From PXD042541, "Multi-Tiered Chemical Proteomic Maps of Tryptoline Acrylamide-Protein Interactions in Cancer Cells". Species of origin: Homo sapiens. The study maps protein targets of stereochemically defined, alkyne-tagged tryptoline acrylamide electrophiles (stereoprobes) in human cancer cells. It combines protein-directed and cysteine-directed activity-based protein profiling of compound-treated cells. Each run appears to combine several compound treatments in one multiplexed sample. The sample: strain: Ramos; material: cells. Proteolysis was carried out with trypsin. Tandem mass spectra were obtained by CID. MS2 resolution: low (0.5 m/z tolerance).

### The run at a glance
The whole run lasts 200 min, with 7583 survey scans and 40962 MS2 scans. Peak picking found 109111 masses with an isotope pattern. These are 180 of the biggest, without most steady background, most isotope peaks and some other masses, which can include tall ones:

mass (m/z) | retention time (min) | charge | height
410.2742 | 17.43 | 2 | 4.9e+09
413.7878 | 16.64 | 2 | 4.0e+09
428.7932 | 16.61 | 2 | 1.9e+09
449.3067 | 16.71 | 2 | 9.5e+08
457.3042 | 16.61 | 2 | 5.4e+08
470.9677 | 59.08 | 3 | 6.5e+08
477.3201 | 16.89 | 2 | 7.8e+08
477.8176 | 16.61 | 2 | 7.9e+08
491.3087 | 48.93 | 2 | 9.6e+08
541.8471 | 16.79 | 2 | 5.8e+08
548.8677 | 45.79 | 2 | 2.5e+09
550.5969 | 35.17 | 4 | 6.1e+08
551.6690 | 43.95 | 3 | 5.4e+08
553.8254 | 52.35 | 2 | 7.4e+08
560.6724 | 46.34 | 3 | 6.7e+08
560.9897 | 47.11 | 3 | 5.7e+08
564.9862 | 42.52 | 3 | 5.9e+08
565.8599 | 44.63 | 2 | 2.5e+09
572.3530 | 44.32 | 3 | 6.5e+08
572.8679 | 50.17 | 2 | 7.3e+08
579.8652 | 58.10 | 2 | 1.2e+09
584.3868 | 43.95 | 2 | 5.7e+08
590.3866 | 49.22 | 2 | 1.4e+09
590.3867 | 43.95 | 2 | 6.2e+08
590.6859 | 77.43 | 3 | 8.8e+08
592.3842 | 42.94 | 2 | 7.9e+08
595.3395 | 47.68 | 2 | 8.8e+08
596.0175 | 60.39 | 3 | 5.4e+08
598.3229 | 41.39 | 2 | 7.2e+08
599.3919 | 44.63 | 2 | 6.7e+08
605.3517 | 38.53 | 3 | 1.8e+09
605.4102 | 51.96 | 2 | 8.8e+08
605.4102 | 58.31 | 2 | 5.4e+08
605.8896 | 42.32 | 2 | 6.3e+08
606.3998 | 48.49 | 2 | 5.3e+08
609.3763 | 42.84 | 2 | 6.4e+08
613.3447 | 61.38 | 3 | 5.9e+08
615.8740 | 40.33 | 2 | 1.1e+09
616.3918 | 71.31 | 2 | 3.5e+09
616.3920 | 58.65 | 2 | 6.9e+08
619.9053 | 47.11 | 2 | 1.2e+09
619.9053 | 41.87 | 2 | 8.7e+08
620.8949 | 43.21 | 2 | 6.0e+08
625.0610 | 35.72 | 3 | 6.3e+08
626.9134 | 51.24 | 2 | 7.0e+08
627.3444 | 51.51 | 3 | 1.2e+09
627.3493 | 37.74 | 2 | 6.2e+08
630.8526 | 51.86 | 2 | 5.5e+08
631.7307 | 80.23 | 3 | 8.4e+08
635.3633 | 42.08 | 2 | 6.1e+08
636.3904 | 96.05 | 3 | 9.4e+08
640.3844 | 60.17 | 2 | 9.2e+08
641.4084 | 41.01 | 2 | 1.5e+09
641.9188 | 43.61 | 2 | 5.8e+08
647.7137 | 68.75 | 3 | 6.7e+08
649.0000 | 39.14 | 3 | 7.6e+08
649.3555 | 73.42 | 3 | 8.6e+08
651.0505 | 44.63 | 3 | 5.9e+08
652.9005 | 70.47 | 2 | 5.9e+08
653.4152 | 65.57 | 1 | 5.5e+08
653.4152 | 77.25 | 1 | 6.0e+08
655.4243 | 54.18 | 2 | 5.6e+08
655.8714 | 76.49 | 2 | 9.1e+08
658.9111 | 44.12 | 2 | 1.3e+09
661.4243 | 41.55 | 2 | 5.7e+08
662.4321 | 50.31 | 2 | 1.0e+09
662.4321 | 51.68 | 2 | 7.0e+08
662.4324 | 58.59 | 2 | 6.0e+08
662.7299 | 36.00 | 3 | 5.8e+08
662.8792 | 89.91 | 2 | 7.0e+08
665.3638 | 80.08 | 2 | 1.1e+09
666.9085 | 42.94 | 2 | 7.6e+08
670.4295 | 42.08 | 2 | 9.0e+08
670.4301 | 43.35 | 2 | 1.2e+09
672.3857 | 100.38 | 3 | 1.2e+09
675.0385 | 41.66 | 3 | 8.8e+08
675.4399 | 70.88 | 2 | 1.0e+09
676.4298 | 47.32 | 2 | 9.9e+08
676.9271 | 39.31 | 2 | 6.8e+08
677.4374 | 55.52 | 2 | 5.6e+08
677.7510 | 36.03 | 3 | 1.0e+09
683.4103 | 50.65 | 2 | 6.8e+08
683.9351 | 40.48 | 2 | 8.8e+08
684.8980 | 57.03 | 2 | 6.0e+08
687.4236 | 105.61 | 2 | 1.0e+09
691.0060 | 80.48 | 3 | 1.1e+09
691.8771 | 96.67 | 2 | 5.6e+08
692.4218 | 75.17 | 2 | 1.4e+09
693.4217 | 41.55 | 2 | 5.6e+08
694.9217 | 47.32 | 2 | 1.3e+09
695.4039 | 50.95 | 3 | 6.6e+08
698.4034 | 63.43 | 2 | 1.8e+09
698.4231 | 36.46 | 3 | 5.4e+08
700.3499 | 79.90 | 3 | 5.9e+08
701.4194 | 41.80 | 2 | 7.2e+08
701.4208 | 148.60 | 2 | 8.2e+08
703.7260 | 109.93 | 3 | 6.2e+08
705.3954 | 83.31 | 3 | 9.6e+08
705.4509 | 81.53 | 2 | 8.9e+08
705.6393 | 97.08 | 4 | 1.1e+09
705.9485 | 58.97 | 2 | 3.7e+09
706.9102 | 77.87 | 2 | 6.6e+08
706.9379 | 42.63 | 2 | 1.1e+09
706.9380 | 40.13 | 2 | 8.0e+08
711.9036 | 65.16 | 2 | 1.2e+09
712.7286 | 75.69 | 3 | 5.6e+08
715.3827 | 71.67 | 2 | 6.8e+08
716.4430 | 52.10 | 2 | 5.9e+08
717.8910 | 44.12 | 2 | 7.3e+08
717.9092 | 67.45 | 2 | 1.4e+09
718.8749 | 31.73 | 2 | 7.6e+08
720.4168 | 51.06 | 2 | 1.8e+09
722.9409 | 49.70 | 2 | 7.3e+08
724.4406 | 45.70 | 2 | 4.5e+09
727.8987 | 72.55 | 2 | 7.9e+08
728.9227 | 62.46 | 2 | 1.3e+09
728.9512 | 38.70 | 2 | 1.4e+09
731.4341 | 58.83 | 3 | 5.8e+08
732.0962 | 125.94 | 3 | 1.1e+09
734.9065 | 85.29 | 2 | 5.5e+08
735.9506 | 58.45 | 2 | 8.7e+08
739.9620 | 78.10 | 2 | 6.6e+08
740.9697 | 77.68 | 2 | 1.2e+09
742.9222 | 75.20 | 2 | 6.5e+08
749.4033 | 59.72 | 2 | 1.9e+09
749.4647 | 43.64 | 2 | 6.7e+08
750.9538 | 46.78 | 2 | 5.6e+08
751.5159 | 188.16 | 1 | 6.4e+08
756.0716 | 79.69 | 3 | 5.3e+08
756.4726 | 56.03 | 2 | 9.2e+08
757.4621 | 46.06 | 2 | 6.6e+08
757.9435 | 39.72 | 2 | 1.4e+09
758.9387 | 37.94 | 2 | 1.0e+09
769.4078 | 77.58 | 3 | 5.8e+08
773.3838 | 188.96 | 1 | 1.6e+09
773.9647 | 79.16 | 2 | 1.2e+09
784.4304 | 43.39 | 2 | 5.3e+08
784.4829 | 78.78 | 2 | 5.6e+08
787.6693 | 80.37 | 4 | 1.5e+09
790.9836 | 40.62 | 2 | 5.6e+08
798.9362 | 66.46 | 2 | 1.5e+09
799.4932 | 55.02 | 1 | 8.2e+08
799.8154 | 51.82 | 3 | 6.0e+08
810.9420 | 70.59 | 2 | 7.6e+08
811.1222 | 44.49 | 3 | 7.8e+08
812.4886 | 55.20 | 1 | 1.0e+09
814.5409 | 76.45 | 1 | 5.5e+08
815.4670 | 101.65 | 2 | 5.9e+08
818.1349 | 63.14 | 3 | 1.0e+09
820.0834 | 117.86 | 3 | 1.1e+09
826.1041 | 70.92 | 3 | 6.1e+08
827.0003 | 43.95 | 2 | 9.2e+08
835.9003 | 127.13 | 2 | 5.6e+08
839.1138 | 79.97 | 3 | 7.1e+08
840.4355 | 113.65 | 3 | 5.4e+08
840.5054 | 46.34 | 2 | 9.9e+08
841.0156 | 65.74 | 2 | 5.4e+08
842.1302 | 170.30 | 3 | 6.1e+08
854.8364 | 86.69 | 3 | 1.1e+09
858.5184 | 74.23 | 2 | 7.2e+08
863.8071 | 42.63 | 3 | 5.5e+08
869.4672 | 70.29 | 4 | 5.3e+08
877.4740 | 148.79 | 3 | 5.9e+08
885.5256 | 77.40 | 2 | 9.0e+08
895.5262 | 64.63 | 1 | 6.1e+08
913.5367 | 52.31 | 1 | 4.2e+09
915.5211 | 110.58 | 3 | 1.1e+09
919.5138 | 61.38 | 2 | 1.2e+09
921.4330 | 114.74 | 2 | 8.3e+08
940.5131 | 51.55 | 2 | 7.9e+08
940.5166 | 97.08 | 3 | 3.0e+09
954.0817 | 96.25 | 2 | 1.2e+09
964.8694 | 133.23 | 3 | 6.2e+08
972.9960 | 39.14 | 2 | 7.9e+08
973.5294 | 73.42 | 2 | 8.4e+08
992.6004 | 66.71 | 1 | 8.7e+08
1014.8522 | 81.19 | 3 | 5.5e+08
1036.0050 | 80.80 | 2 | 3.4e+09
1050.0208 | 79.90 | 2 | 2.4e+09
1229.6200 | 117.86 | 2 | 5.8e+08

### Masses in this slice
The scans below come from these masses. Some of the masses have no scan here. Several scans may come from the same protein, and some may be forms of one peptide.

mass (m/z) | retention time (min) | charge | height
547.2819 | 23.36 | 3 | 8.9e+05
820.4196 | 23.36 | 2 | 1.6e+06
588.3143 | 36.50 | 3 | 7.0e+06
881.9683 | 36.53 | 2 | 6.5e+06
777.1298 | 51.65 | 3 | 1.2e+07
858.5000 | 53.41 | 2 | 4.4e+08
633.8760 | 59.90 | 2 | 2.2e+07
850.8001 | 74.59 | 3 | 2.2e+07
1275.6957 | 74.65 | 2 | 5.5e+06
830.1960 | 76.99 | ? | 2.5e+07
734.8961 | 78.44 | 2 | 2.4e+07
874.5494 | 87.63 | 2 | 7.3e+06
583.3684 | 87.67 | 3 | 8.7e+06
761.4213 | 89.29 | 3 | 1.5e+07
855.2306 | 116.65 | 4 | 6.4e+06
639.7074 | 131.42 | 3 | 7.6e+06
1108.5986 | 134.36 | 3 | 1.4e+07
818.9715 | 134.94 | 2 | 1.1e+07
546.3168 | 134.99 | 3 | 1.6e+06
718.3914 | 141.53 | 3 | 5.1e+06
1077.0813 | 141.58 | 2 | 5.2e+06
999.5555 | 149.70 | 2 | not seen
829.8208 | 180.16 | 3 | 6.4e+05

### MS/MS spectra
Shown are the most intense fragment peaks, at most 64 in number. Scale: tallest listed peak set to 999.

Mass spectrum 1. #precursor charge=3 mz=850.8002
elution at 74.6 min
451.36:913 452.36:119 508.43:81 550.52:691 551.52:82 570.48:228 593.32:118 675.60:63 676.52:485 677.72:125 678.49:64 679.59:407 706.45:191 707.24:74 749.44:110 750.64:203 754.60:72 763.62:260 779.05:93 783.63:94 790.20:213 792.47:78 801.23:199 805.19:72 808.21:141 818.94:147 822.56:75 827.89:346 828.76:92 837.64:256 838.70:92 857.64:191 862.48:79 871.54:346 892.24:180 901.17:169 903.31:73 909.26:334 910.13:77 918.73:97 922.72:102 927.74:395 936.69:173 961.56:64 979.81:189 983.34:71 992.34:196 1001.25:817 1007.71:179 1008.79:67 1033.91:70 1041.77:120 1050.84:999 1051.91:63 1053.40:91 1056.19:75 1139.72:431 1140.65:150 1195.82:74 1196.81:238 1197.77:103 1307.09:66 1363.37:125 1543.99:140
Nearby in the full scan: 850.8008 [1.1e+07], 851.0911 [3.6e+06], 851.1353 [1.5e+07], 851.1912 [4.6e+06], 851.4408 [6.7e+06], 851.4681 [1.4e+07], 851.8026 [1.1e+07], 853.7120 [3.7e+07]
Candidate: [Acetyl]-SSTQFNK[TMTpro]GPSYGLSAEVK[TMTpro]
Certainty: confident
Source protein: Calponin-2 (CNN2, Q99439)
Peak annotations: 1050.84 is b(17)^2+, 451.36 is y(1), 1001.25 is b(16)^2+, 550.52 is y(2), 1139.72 is b(7), 679.59 is y(3), 927.74 is b(15)-18^2+, 763.62 is b(11)-18^2+, 837.64 is y(5), 1196.81 is b(8), 570.48 is b(7)^2+, 750.64 is y(4), 801.23 is b(12)^2+, 992.34 is b(16)-18^2+, 706.45 is y(11)^2+, 857.64 is b(13)^2+, 979.81 is y(13)^2+, 892.24 is b(14)-18^2+, 1007.71 is y(7), 936.69 is b(15)^2+, 901.17 is b(14)^2+, 1140.65 is b(7) M+1, 808.21 is y(17)^3+, 1543.99 is b(11), 1041.77 is b(17)-18^2+, 452.36 is y(1) M+1, 593.32 is b(5), 1197.77 is b(8) M+1, 922.72 is y(12)^2+, 779.05 is y(16)^3+, 838.70 is y(5) M+1, 1053.40 is y(14)^2+, 551.52 is y(2) M+1, 1008.79 is y(7) M+1

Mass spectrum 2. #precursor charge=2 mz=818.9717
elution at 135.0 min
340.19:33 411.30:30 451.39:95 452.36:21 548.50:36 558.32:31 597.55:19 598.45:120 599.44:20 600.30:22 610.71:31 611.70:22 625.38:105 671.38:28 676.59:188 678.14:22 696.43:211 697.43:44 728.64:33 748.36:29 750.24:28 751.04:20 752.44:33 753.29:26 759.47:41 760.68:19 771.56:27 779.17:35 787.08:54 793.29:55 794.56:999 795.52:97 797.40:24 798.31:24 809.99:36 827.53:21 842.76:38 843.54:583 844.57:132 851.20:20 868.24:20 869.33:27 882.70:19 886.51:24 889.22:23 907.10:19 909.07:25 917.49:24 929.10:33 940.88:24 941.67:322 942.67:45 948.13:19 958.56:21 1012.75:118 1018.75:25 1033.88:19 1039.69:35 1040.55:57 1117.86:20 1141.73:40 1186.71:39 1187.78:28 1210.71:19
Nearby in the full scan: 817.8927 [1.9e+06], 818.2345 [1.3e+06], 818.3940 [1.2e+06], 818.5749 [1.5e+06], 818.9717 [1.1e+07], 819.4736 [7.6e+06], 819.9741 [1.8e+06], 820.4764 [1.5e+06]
Candidate: LGDPLEAFPVFK[TMTpro]
Certainty: confident
Source protein: N-alpha-acetyltransferase 40 (NAA40, Q86UY6)
Peak annotations: 794.56 is y(4), 843.54 is b(8), 941.67 is y(5), 696.43 is b(7), 676.59 is y(9)^2+, 844.57 is b(8) M+1, 598.45 is y(2), 1012.75 is y(6), 625.38 is b(6), 795.52 is y(4) M+1, 451.39 is y(1), 942.67 is y(5) M+1, 1141.73 is y(7), 1186.71 is b(11), 809.99 is precursor-18^2+, 1039.69 is b(10), 1187.78 is b(11) M+1, 452.36 is y(1) M+1, 599.44 is y(2) M+1

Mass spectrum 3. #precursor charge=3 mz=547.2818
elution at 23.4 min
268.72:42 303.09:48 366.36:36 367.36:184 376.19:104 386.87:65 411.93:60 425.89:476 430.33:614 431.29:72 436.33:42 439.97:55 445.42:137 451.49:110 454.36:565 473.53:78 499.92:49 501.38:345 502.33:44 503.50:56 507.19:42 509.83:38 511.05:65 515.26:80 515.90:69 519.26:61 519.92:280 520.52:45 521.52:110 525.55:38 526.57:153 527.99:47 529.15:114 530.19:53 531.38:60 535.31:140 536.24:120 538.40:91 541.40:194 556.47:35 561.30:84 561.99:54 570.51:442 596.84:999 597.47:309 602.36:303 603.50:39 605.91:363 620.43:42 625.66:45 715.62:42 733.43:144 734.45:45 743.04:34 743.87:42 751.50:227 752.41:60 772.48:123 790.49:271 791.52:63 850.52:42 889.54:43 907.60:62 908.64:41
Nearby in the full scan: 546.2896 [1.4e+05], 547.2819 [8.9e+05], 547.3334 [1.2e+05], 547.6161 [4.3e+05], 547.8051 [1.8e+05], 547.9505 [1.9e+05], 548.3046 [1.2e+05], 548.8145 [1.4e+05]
Candidate: [TMTpro]-C[Carbamidomethyl]ASQVGMTAPGTR
Certainty: confident
Source protein: Calponin-2 (CNN2, Q99439)
Peak annotations: 596.84 is b(9)-18^2+, 430.33 is y(4), 454.36 is b(6)^2+, 425.89 is b(5)^2+, 570.51 is b(8)^2+, 605.91 is b(9)^2+, 501.38 is y(5), 602.36 is y(6), 519.92 is b(7)^2+, 790.49 is y(8), 751.50 is b(4), 541.40 is precursor-18^3+, 367.36 is y(7)^2+, 445.42 is y(9)^2+ or b(6)-18^2+, 772.48 is y(8)-18, 561.30 is b(8)-18^2+, 431.29 is y(4) M+1, 791.52 is y(8) M+1, 907.60 is b(6), 752.41 is b(4) M+1, 502.33 is y(5) M+1, 850.52 is b(5), 908.64 is b(6) M+1, 603.50 is y(6) M+1

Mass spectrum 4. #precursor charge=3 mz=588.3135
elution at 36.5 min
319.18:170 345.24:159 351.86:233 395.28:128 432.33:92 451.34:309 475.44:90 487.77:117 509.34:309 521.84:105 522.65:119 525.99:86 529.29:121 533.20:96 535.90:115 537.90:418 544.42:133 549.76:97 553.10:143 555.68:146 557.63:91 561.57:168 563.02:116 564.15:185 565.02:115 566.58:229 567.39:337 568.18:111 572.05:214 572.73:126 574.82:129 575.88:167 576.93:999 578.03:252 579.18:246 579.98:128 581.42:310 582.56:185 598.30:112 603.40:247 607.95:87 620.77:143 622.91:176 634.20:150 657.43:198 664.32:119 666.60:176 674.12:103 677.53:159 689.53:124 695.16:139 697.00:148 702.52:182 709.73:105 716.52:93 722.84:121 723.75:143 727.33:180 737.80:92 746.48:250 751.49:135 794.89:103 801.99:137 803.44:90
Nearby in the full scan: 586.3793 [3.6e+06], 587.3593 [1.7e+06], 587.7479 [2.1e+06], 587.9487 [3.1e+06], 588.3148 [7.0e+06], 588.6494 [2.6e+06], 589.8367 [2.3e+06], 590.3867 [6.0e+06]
Candidate: [TMTpro]-GIQVSNNGPC[Carbamidomethyl]LGSR
Certainty: confident
Source protein: Long-chain-fatty-acid--CoA ligase 1 (ACSL1, P33121)
Peak annotations: 537.90 is b(8)^2+, 509.34 is b(7)^2+, 746.48 is y(7), 603.40 is b(3), 702.52 is b(4), 666.60 is b(10)^2+, 319.18 is y(3), 751.49 is b(12)^2+, 689.53 is y(6), 487.77 is y(9)^2+, 432.33 is y(4), 475.44 is b(2)

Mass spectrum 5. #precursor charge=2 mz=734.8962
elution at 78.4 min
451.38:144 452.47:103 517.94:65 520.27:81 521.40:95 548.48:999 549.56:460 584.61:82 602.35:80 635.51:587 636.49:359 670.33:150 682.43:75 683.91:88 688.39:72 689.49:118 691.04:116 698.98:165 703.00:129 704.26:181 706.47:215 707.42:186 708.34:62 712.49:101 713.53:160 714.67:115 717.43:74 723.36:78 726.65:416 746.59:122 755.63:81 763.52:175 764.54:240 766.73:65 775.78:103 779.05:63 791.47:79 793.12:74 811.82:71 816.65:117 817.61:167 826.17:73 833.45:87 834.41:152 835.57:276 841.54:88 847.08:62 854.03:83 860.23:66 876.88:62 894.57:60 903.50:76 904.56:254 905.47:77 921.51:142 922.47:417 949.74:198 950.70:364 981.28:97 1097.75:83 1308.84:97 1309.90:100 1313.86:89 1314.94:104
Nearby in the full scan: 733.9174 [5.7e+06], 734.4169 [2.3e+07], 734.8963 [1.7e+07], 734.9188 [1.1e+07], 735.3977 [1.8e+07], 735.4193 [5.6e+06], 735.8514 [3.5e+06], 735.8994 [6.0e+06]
Candidate: DGSLFWQSPK[TMTpro]
Certainty: confident
Source protein: Ubiquitin-like modifier-activating enzyme 6 (UBA6, A0AVT1)
Peak annotations: 548.48 is y(2), 635.51 is y(3), 549.56 is y(2) M+1, 904.56 is b(8)-17, 706.47 is b(6), 949.74 is y(5), 763.52 is y(4), 834.41 is b(7), 451.38 is y(1), 921.51 is b(8), 520.27 is b(5), 905.47 is b(8)-17 M+1, 903.50 is b(8)-18, 688.39 is b(6)-18

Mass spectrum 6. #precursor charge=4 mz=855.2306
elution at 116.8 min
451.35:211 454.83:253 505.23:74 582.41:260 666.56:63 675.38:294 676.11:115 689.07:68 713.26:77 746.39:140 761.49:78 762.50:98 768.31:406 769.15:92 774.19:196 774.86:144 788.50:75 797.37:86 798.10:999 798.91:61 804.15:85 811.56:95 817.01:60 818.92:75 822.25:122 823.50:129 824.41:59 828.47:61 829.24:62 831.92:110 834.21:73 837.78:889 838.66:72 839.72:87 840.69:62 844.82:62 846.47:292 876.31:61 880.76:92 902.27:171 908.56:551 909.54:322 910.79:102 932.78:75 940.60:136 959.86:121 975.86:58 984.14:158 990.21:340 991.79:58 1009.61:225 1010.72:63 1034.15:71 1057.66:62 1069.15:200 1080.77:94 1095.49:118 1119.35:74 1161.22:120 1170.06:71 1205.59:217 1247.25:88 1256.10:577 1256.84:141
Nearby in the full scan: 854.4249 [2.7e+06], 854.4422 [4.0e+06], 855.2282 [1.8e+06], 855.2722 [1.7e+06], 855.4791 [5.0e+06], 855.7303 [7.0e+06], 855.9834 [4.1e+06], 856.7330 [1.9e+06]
Candidate: [TMTpro]-DLLN[Deamidated]GVK[TMTpro]PQDIDFATTATPTQMK[TMTpro]
Certainty: probable
Source protein: CCA tRNA nucleotidyltransferase 1, mitochondrial (TRNT1, Q96Q11)
Peak annotations: 1256.10 is b(18)^2+, 908.56 is y(5), 909.54 is y(5) M+1, 675.38 is b(7)^2+, 582.41 is y(2), 454.83 is y(5)^2+, 1009.61 is y(6), 1205.59 is b(17)^2+, 451.35 is y(1), 902.27 is b(11)^2+, 959.86 is b(12)^2+, 811.56 is y(4), 1080.77 is y(7), 761.49 is b(4), 1119.35 is b(15)^2+, 1010.72 is y(6) M+1

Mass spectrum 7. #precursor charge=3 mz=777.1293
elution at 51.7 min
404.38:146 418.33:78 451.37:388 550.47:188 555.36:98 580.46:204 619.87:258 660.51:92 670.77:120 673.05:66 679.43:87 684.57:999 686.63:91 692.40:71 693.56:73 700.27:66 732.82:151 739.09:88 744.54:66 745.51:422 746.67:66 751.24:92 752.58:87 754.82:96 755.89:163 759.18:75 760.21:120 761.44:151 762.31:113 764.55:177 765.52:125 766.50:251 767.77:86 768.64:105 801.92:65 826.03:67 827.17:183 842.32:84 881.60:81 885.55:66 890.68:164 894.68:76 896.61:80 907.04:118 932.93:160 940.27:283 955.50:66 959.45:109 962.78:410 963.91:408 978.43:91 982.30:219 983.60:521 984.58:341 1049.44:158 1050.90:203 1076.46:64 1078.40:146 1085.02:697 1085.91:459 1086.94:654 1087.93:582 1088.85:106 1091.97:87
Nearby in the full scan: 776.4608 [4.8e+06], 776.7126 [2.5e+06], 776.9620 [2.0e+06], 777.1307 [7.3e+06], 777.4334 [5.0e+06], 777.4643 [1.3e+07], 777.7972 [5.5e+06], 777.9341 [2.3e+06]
Candidate: [TMTpro]-VIC[Carbamidomethyl]K[TMTpro]EEPVSEVK[TMTpro]
Certainty: confident
Source protein: Formin-binding protein 4 (FNBP4, Q8N3X1)
Peak annotations: 684.57 is b(6)^2+, 962.78 is y(6), 451.37 is y(1), 940.27 is b(11)^2+, 619.87 is b(5)^2+, 766.50 is y(4), 550.47 is y(2), 827.17 is y(9)^2+, 890.68 is b(10)^2+, 404.38 is b(1), 907.04 is y(10)^2+, 555.36 is b(4)^2+, 679.43 is y(3), 826.03 is b(9)^2+

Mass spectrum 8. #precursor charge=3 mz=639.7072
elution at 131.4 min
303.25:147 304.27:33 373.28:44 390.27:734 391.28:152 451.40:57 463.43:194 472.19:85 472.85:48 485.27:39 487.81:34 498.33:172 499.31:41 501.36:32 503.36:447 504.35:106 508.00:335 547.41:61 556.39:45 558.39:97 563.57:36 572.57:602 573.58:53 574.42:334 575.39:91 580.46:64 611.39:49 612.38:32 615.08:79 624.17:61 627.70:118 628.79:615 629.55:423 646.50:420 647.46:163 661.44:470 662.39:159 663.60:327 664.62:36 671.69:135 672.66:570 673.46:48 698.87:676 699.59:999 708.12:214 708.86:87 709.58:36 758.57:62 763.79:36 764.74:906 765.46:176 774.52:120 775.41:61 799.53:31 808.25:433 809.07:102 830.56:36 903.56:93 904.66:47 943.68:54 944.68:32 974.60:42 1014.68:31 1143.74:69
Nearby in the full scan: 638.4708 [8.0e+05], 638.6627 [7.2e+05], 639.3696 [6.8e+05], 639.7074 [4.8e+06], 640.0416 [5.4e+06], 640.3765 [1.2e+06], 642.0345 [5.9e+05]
Candidate: [TMTpro]-ELVPSLAEISALSQR
Certainty: confident
Source protein: Pleckstrin homology domain-containing family H member 3 (PLEKHH3, Q7Z736)
Peak annotations: 764.74 is b(12)^2+, 390.27 is y(3), 628.79 is b(9)^2+, 572.57 is b(8)^2+, 672.66 is b(10)^2+, 661.44 is y(6), 503.36 is y(4), 808.25 is b(13)^2+, 646.50 is b(3), 508.00 is b(7)^2+, 574.42 is y(5), 663.60 is b(10)-18^2+, 708.12 is b(11)^2+, 647.46 is b(3) M+1, 662.39 is y(6) M+1, 391.28 is y(3) M+1, 303.25 is y(2), 774.52 is y(7), 504.35 is y(4) M+1, 903.56 is y(8), 575.39 is y(5) M+1, 1143.74 is b(8), 775.41 is y(7) M+1, 547.41 is b(2), 943.68 is b(6), 904.66 is y(8) M+1, 556.39 is y(5)-18, 373.28 is y(3)-17, 974.60 is y(9), 485.27 is y(4)-18, 830.56 is b(5), 487.81 is y(9)^2+, 944.68 is b(6) M+1, 1014.68 is b(7)

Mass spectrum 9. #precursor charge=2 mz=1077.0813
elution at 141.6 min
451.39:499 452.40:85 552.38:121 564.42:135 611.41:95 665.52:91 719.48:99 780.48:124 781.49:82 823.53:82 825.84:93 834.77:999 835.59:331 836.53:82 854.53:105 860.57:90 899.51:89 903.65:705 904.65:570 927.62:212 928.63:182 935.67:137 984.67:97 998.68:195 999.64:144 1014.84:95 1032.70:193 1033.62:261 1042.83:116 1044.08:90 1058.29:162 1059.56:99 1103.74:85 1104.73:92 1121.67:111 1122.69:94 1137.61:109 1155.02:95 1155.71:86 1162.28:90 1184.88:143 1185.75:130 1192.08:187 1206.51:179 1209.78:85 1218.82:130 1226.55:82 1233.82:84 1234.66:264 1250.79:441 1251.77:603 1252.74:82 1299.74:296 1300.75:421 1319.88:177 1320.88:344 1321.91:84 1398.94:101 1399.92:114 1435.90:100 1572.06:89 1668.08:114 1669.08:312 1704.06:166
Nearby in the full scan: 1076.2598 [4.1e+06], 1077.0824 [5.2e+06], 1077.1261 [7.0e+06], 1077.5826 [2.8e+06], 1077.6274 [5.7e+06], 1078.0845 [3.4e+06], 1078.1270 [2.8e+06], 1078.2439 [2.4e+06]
Candidate: VSGLEPATVDWAFDLTK[TMTpro]
Certainty: confident
Source protein: N-alpha-acetyltransferase 40 (NAA40, Q86UY6)
Peak annotations: 834.77 is y(12)^2+, 451.39 is y(1), 1299.74 is y(8), 927.62 is y(5), 998.68 is y(6), 999.64 is y(6) M+1, 1184.88 is y(7), 1185.75 is y(7) M+1, 780.48 is y(4), 552.38 is y(2), 1668.08 is y(12), 1137.61 is b(11)-18, 854.53 is b(9), 1398.94 is y(9), 665.52 is y(3), 1155.71 is b(11), 452.40 is y(1) M+1, 1226.55 is b(12)

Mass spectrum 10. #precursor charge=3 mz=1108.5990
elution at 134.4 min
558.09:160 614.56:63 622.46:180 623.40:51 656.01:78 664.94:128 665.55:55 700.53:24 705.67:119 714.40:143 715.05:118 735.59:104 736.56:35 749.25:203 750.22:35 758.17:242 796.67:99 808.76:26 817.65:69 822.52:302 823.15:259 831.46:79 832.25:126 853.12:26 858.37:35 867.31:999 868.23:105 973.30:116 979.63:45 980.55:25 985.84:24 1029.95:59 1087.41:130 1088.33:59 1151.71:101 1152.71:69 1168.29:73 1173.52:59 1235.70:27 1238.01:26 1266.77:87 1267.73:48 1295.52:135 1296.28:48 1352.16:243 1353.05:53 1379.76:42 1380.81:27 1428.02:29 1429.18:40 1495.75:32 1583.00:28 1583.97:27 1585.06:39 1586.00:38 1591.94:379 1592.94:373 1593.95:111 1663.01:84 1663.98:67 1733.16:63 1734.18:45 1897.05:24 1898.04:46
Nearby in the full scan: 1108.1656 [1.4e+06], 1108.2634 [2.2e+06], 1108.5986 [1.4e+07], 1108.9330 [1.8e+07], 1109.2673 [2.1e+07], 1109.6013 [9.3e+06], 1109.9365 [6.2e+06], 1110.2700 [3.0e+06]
Candidate: [TMTpro]-K[TMTpro]YVDLTVSFAPDIDGDEDLPGPPVR
Certainty: confident
Source protein: Ubiquitin-like modifier-activating enzyme 6 (UBA6, A0AVT1)
Peak annotations: 867.31 is b(10)^2+, 1591.94 is y(15), 1592.94 is y(15) M+1, 1352.16 is b(19)^2+, 758.17 is b(8)^2+, 749.25 is b(8)-18^2+, 622.46 is y(6), 558.09 is b(4)^2+, 714.40 is b(7)^2+, 1295.52 is b(18)^2+, 1087.41 is b(14)^2+, 664.94 is b(6)^2+, 832.25 is y(16)^2+, 705.67 is b(7)-18^2+, 973.30 is b(12)^2+, 735.59 is y(7), 1151.71 is y(11), 796.67 is y(15)^2+, 1266.77 is y(12), 1663.01 is y(16), 1152.71 is y(11) M+1, 1663.98 is y(16) M+1, 1733.16 is b(10), 614.56 is b(5)^2+, 1173.52 is b(16)^2+, 1029.95 is b(13)^2+, 623.40 is y(6) M+1, 1267.73 is y(12) M+1, 979.63 is y(9), 1734.18 is b(10) M+1, 1379.76 is y(13), 736.56 is y(7) M+1, 1428.02 is b(7), 1380.81 is y(13) M+1, 1238.01 is b(17)^2+, 980.55 is y(9) M+1, 1897.05 is y(18)

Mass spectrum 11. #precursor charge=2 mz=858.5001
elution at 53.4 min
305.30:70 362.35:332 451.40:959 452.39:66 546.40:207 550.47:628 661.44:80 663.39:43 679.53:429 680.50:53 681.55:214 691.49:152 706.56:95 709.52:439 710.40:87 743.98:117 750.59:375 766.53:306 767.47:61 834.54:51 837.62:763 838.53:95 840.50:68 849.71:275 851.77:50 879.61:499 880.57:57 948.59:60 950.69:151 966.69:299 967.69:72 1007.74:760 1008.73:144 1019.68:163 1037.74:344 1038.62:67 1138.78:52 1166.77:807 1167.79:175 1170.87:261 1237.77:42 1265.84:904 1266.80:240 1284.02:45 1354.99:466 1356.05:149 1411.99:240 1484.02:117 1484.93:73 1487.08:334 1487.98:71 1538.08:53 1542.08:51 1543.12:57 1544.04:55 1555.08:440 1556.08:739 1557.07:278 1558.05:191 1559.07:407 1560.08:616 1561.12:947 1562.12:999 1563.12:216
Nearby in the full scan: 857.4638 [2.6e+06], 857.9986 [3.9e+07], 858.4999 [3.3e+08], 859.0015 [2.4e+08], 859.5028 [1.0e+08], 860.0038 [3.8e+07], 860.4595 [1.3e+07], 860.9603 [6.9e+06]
Compared with scan 1, the neutral mass is about 834.39 Da lighter. The peaks in common include that scan's y(1), y(2), y(3), y(4), y(5) and y(7). Moved by the same mass: scan 1's b(8) to 362.35 (b(1) here), b(11) to 709.52 (b(4) here).
Candidate: [TMTpro]-GPSYGLSAEVK[TMTpro]
Certainty: confident
Source protein: Calponin-2 (CNN2, Q99439) (or a close relative)
Peak annotations: 451.40 is y(1), 1265.84 is b(10), 1166.77 is b(9), 837.62 is y(5), 1007.74 is y(7), 550.47 is y(2), 879.61 is b(6), 1354.99 is y(10), 709.52 is b(4), 679.53 is y(3), 750.59 is y(4), 1037.74 is b(8), 362.35 is b(1), 766.53 is b(5), 966.69 is b(7), 849.71 is precursor-18^2+, 1170.87 is y(8), 1266.80 is b(10) M+1, 681.55 is a(4), 546.40 is b(3), 1167.79 is b(9) M+1, 1019.68 is b(8)-18, 691.49 is b(4)-18, 950.69 is y(6), 1356.05 is y(10) M+1, 1008.73 is y(7) M+1, 838.53 is y(5) M+1, 710.40 is b(4) M+1, 661.44 is y(3)-18, 967.69 is b(7) M+1, 1038.62 is b(8) M+1, 452.39 is y(1) M+1, 767.47 is b(5) M+1, 948.59 is b(7)-18, 880.57 is b(6) M+1, 680.50 is y(3) M+1, 1138.78 is a(9), 1237.77 is a(10)

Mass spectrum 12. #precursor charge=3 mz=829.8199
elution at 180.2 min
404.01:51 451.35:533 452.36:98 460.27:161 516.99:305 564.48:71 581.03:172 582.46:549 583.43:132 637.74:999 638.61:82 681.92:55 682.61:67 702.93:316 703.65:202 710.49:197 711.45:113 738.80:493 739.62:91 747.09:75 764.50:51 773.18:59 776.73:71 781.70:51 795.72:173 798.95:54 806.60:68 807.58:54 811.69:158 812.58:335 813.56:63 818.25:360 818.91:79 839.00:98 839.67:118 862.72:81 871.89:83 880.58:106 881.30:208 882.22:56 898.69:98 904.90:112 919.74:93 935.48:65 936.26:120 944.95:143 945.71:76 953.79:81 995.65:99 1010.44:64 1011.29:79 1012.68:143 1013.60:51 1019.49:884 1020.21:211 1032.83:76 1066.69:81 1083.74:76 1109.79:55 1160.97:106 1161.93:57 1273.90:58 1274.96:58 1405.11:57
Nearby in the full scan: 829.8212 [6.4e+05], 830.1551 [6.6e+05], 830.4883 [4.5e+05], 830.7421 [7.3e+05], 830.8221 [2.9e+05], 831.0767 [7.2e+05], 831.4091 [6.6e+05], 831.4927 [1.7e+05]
Candidate: [TMTpro]-FLIQILQLMANSTQMK[TMTpro]
Certainty: confident
Source protein: N-alpha-acetyltransferase 40 (NAA40, Q86UY6)
Peak annotations: 637.74 is b(8)^2+, 1019.49 is b(15)^2+, 582.46 is y(2), 451.35 is y(1), 738.80 is b(10)^2+, 702.93 is b(9)^2+, 516.99 is b(6)^2+, 710.49 is y(3), 795.72 is b(11)^2+, 581.03 is b(7)^2+, 811.69 is y(4), 1012.68 is y(6), 583.43 is y(2) M+1, 711.45 is y(3) M+1, 1160.97 is b(7), 880.58 is y(5)-18 or b(13)-18^2+, 995.65 is y(6)-17, 839.00 is b(12)^2+, 898.69 is y(5), 919.74 is b(5), 1066.69 is y(7)-17, 1083.74 is y(7), 1032.83 is b(6), 564.48 is y(2)-18, 806.60 is b(4), 1273.90 is b(8), 1274.96 is b(8) M+1, 1405.11 is b(9), 1161.93 is b(7) M+1, 1013.60 is y(6) M+1

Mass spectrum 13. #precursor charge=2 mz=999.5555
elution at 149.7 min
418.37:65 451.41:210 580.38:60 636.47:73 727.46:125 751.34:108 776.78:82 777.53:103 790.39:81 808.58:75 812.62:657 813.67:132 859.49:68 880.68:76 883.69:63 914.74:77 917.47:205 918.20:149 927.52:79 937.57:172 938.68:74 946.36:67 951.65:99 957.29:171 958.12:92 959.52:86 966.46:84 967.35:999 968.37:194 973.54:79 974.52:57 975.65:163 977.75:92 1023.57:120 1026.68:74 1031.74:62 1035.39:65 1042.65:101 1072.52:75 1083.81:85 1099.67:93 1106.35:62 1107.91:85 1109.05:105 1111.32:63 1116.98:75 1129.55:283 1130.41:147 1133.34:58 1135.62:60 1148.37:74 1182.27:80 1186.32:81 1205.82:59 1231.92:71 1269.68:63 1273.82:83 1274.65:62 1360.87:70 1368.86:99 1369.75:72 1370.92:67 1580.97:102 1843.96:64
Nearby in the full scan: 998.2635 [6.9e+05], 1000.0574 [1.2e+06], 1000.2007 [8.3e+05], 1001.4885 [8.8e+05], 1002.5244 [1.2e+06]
Candidate: [TMTpro]-IIVVMDAYGSELVER
Certainty: probable
Source protein: Long-chain-fatty-acid--CoA ligase 1 (ACSL1, P33121)
Peak annotations: 975.65 is b(6), 1023.57 is y(9), 1580.97 is y(14), 1368.86 is y(12), 1369.75 is y(12) M+1, 418.37 is b(1), 1269.68 is y(11)

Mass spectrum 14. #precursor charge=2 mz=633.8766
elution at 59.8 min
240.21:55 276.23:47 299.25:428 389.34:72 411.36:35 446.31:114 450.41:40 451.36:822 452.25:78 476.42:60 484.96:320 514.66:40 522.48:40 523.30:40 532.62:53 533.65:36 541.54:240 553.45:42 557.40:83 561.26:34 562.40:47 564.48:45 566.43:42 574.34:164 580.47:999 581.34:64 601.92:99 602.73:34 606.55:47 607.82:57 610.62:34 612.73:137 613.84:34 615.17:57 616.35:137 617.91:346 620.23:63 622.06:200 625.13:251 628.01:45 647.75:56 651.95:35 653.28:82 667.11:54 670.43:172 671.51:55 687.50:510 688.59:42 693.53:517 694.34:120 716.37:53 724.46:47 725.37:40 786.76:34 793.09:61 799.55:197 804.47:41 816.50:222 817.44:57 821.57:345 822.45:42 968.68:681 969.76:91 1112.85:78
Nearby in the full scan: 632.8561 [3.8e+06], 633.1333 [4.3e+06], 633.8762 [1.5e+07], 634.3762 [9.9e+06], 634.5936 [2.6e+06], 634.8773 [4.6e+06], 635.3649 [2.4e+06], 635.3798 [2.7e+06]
Candidate: NAIFQLEK[TMTpro]
Certainty: confident
Source protein: Ubiquitin-like modifier-activating enzyme 6 (UBA6, A0AVT1)
Peak annotations: 580.47 is y(2), 451.36 is y(1), 968.68 is y(5), 693.53 is y(3), 687.50 is b(6), 299.25 is b(3), 821.57 is y(4), 484.96 is y(5)^2+, 625.13 is precursor-18^2+, 541.54 is y(6)^2+, 816.50 is b(7), 799.55 is b(7)-17, 670.43 is b(6)-17, 574.34 is b(5), 694.34 is y(3) M+1, 446.31 is b(4), 969.76 is y(5) M+1, 557.40 is b(5)-17, 452.25 is y(1) M+1, 581.34 is y(2) M+1, 817.44 is b(7) M+1, 671.51 is b(6)-17 M+1, 562.40 is y(2)-18, 688.59 is b(6) M+1, 822.45 is y(4) M+1, 804.47 is y(4)-17, 411.36 is y(4)^2+

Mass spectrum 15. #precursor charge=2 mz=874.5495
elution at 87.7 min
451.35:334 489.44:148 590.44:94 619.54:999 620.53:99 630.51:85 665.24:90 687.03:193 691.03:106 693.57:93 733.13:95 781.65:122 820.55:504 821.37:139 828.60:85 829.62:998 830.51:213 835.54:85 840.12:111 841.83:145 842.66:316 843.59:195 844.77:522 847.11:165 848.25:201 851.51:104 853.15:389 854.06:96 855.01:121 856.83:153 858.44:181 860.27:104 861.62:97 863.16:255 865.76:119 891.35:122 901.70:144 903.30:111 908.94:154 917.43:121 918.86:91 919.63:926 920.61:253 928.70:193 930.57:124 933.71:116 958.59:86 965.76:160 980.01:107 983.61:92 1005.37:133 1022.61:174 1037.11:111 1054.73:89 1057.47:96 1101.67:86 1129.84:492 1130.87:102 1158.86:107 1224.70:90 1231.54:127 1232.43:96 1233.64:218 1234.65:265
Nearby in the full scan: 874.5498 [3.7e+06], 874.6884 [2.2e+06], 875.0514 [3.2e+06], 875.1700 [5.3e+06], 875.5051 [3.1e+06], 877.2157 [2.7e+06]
Candidate: [TMTpro]-ALTTEVPIPAK[TMTpro]
Certainty: confident
Source protein: Isoform 4 of Host cell factor 1 (HCFC1, P51610-4)
Peak annotations: 619.54 is y(3), 829.62 is y(5), 919.63 is b(6), 820.55 is b(5), 1129.84 is b(8), 451.35 is y(1), 920.61 is b(6) M+1, 830.51 is y(5) M+1, 687.03 is y(10)^2+, 928.70 is y(6), 489.44 is b(2), 901.70 is b(6)-18, 821.37 is b(5) M+1, 865.76 is precursor-18^2+, 1158.86 is y(8), 1130.87 is b(8) M+1, 620.53 is y(3) M+1, 590.44 is b(3), 630.51 is y(9)^2+

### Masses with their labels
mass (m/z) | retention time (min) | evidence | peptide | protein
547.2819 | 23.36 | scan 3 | [TMTpro]-C[Carbamidomethyl]ASQVGMTAPGTR | CNN2
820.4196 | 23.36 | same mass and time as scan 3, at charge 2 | [TMTpro]-C[Carbamidomethyl]ASQVGMTAPGTR | CNN2
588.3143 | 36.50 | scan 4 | [TMTpro]-GIQVSNNGPC[Carbamidomethyl]LGSR | ACSL1
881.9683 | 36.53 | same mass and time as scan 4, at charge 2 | [TMTpro]-GIQVSNNGPC[Carbamidomethyl]LGSR | ACSL1
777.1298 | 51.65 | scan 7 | [TMTpro]-VIC[Carbamidomethyl]K[TMTpro]EEPVSEVK[TMTpro] | FNBP4
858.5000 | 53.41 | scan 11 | [TMTpro]-GPSYGLSAEVK[TMTpro] | CNN2 (or a close relative)
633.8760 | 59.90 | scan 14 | NAIFQLEK[TMTpro] | UBA6
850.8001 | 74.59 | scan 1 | [Acetyl]-SSTQFNK[TMTpro]GPSYGLSAEVK[TMTpro] | CNN2
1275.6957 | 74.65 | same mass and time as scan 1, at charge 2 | [Acetyl]-SSTQFNK[TMTpro]GPSYGLSAEVK[TMTpro] | CNN2
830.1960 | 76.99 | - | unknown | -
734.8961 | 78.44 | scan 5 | DGSLFWQSPK[TMTpro] | UBA6
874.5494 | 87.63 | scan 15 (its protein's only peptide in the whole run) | [TMTpro]-ALTTEVPIPAK[TMTpro] | HCFC1 (rests on one peptide)
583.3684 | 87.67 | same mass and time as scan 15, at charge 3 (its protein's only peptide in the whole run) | [TMTpro]-ALTTEVPIPAK[TMTpro] | HCFC1 (rests on one peptide)
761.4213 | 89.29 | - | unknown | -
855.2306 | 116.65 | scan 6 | [TMTpro]-DLLN[Deamidated]GVK[TMTpro]PQDIDFATTATPTQMK[TMTpro] | TRNT1
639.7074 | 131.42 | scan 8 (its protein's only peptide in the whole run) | [TMTpro]-ELVPSLAEISALSQR | PLEKHH3 (rests on one peptide)
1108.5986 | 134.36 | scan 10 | [TMTpro]-K[TMTpro]YVDLTVSFAPDIDGDEDLPGPPVR | UBA6
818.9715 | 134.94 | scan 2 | LGDPLEAFPVFK[TMTpro] | NAA40
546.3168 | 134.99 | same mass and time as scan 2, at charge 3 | LGDPLEAFPVFK[TMTpro] | NAA40
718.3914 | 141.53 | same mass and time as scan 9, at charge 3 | VSGLEPATVDWAFDLTK[TMTpro] | NAA40
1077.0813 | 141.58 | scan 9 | VSGLEPATVDWAFDLTK[TMTpro] | NAA40
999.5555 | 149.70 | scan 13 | [TMTpro]-IIVVMDAYGSELVER | ACSL1
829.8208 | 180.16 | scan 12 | [TMTpro]-FLIQILQLMANSTQMK[TMTpro] | NAA40

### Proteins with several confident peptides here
- Scans 1, 3 and 11: 3 peptides of Calponin-2 (CNN2, Q99439). These scans cover residues 2-19 and 215-227 of its 309 residues. 1 of the peptides could also come from a close relative.
- Scans 2, 9 and 12: 3 peptides of N-alpha-acetyltransferase 40 (NAA40, Q86UY6). These scans cover residues 35-46, 62-78 and 154-169 of its 237 residues.
- Scans 4 and 13: 2 peptides of Long-chain-fatty-acid--CoA ligase 1 (ACSL1, P33121). These scans cover residues 99-112 and 223-237 of its 698 residues.
- Scans 5, 10 and 14: 3 peptides of Ubiquitin-like modifier-activating enzyme 6 (UBA6, A0AVT1). These scans cover residues 730-739, 823-830 and 1020-1044 of its 1052 residues.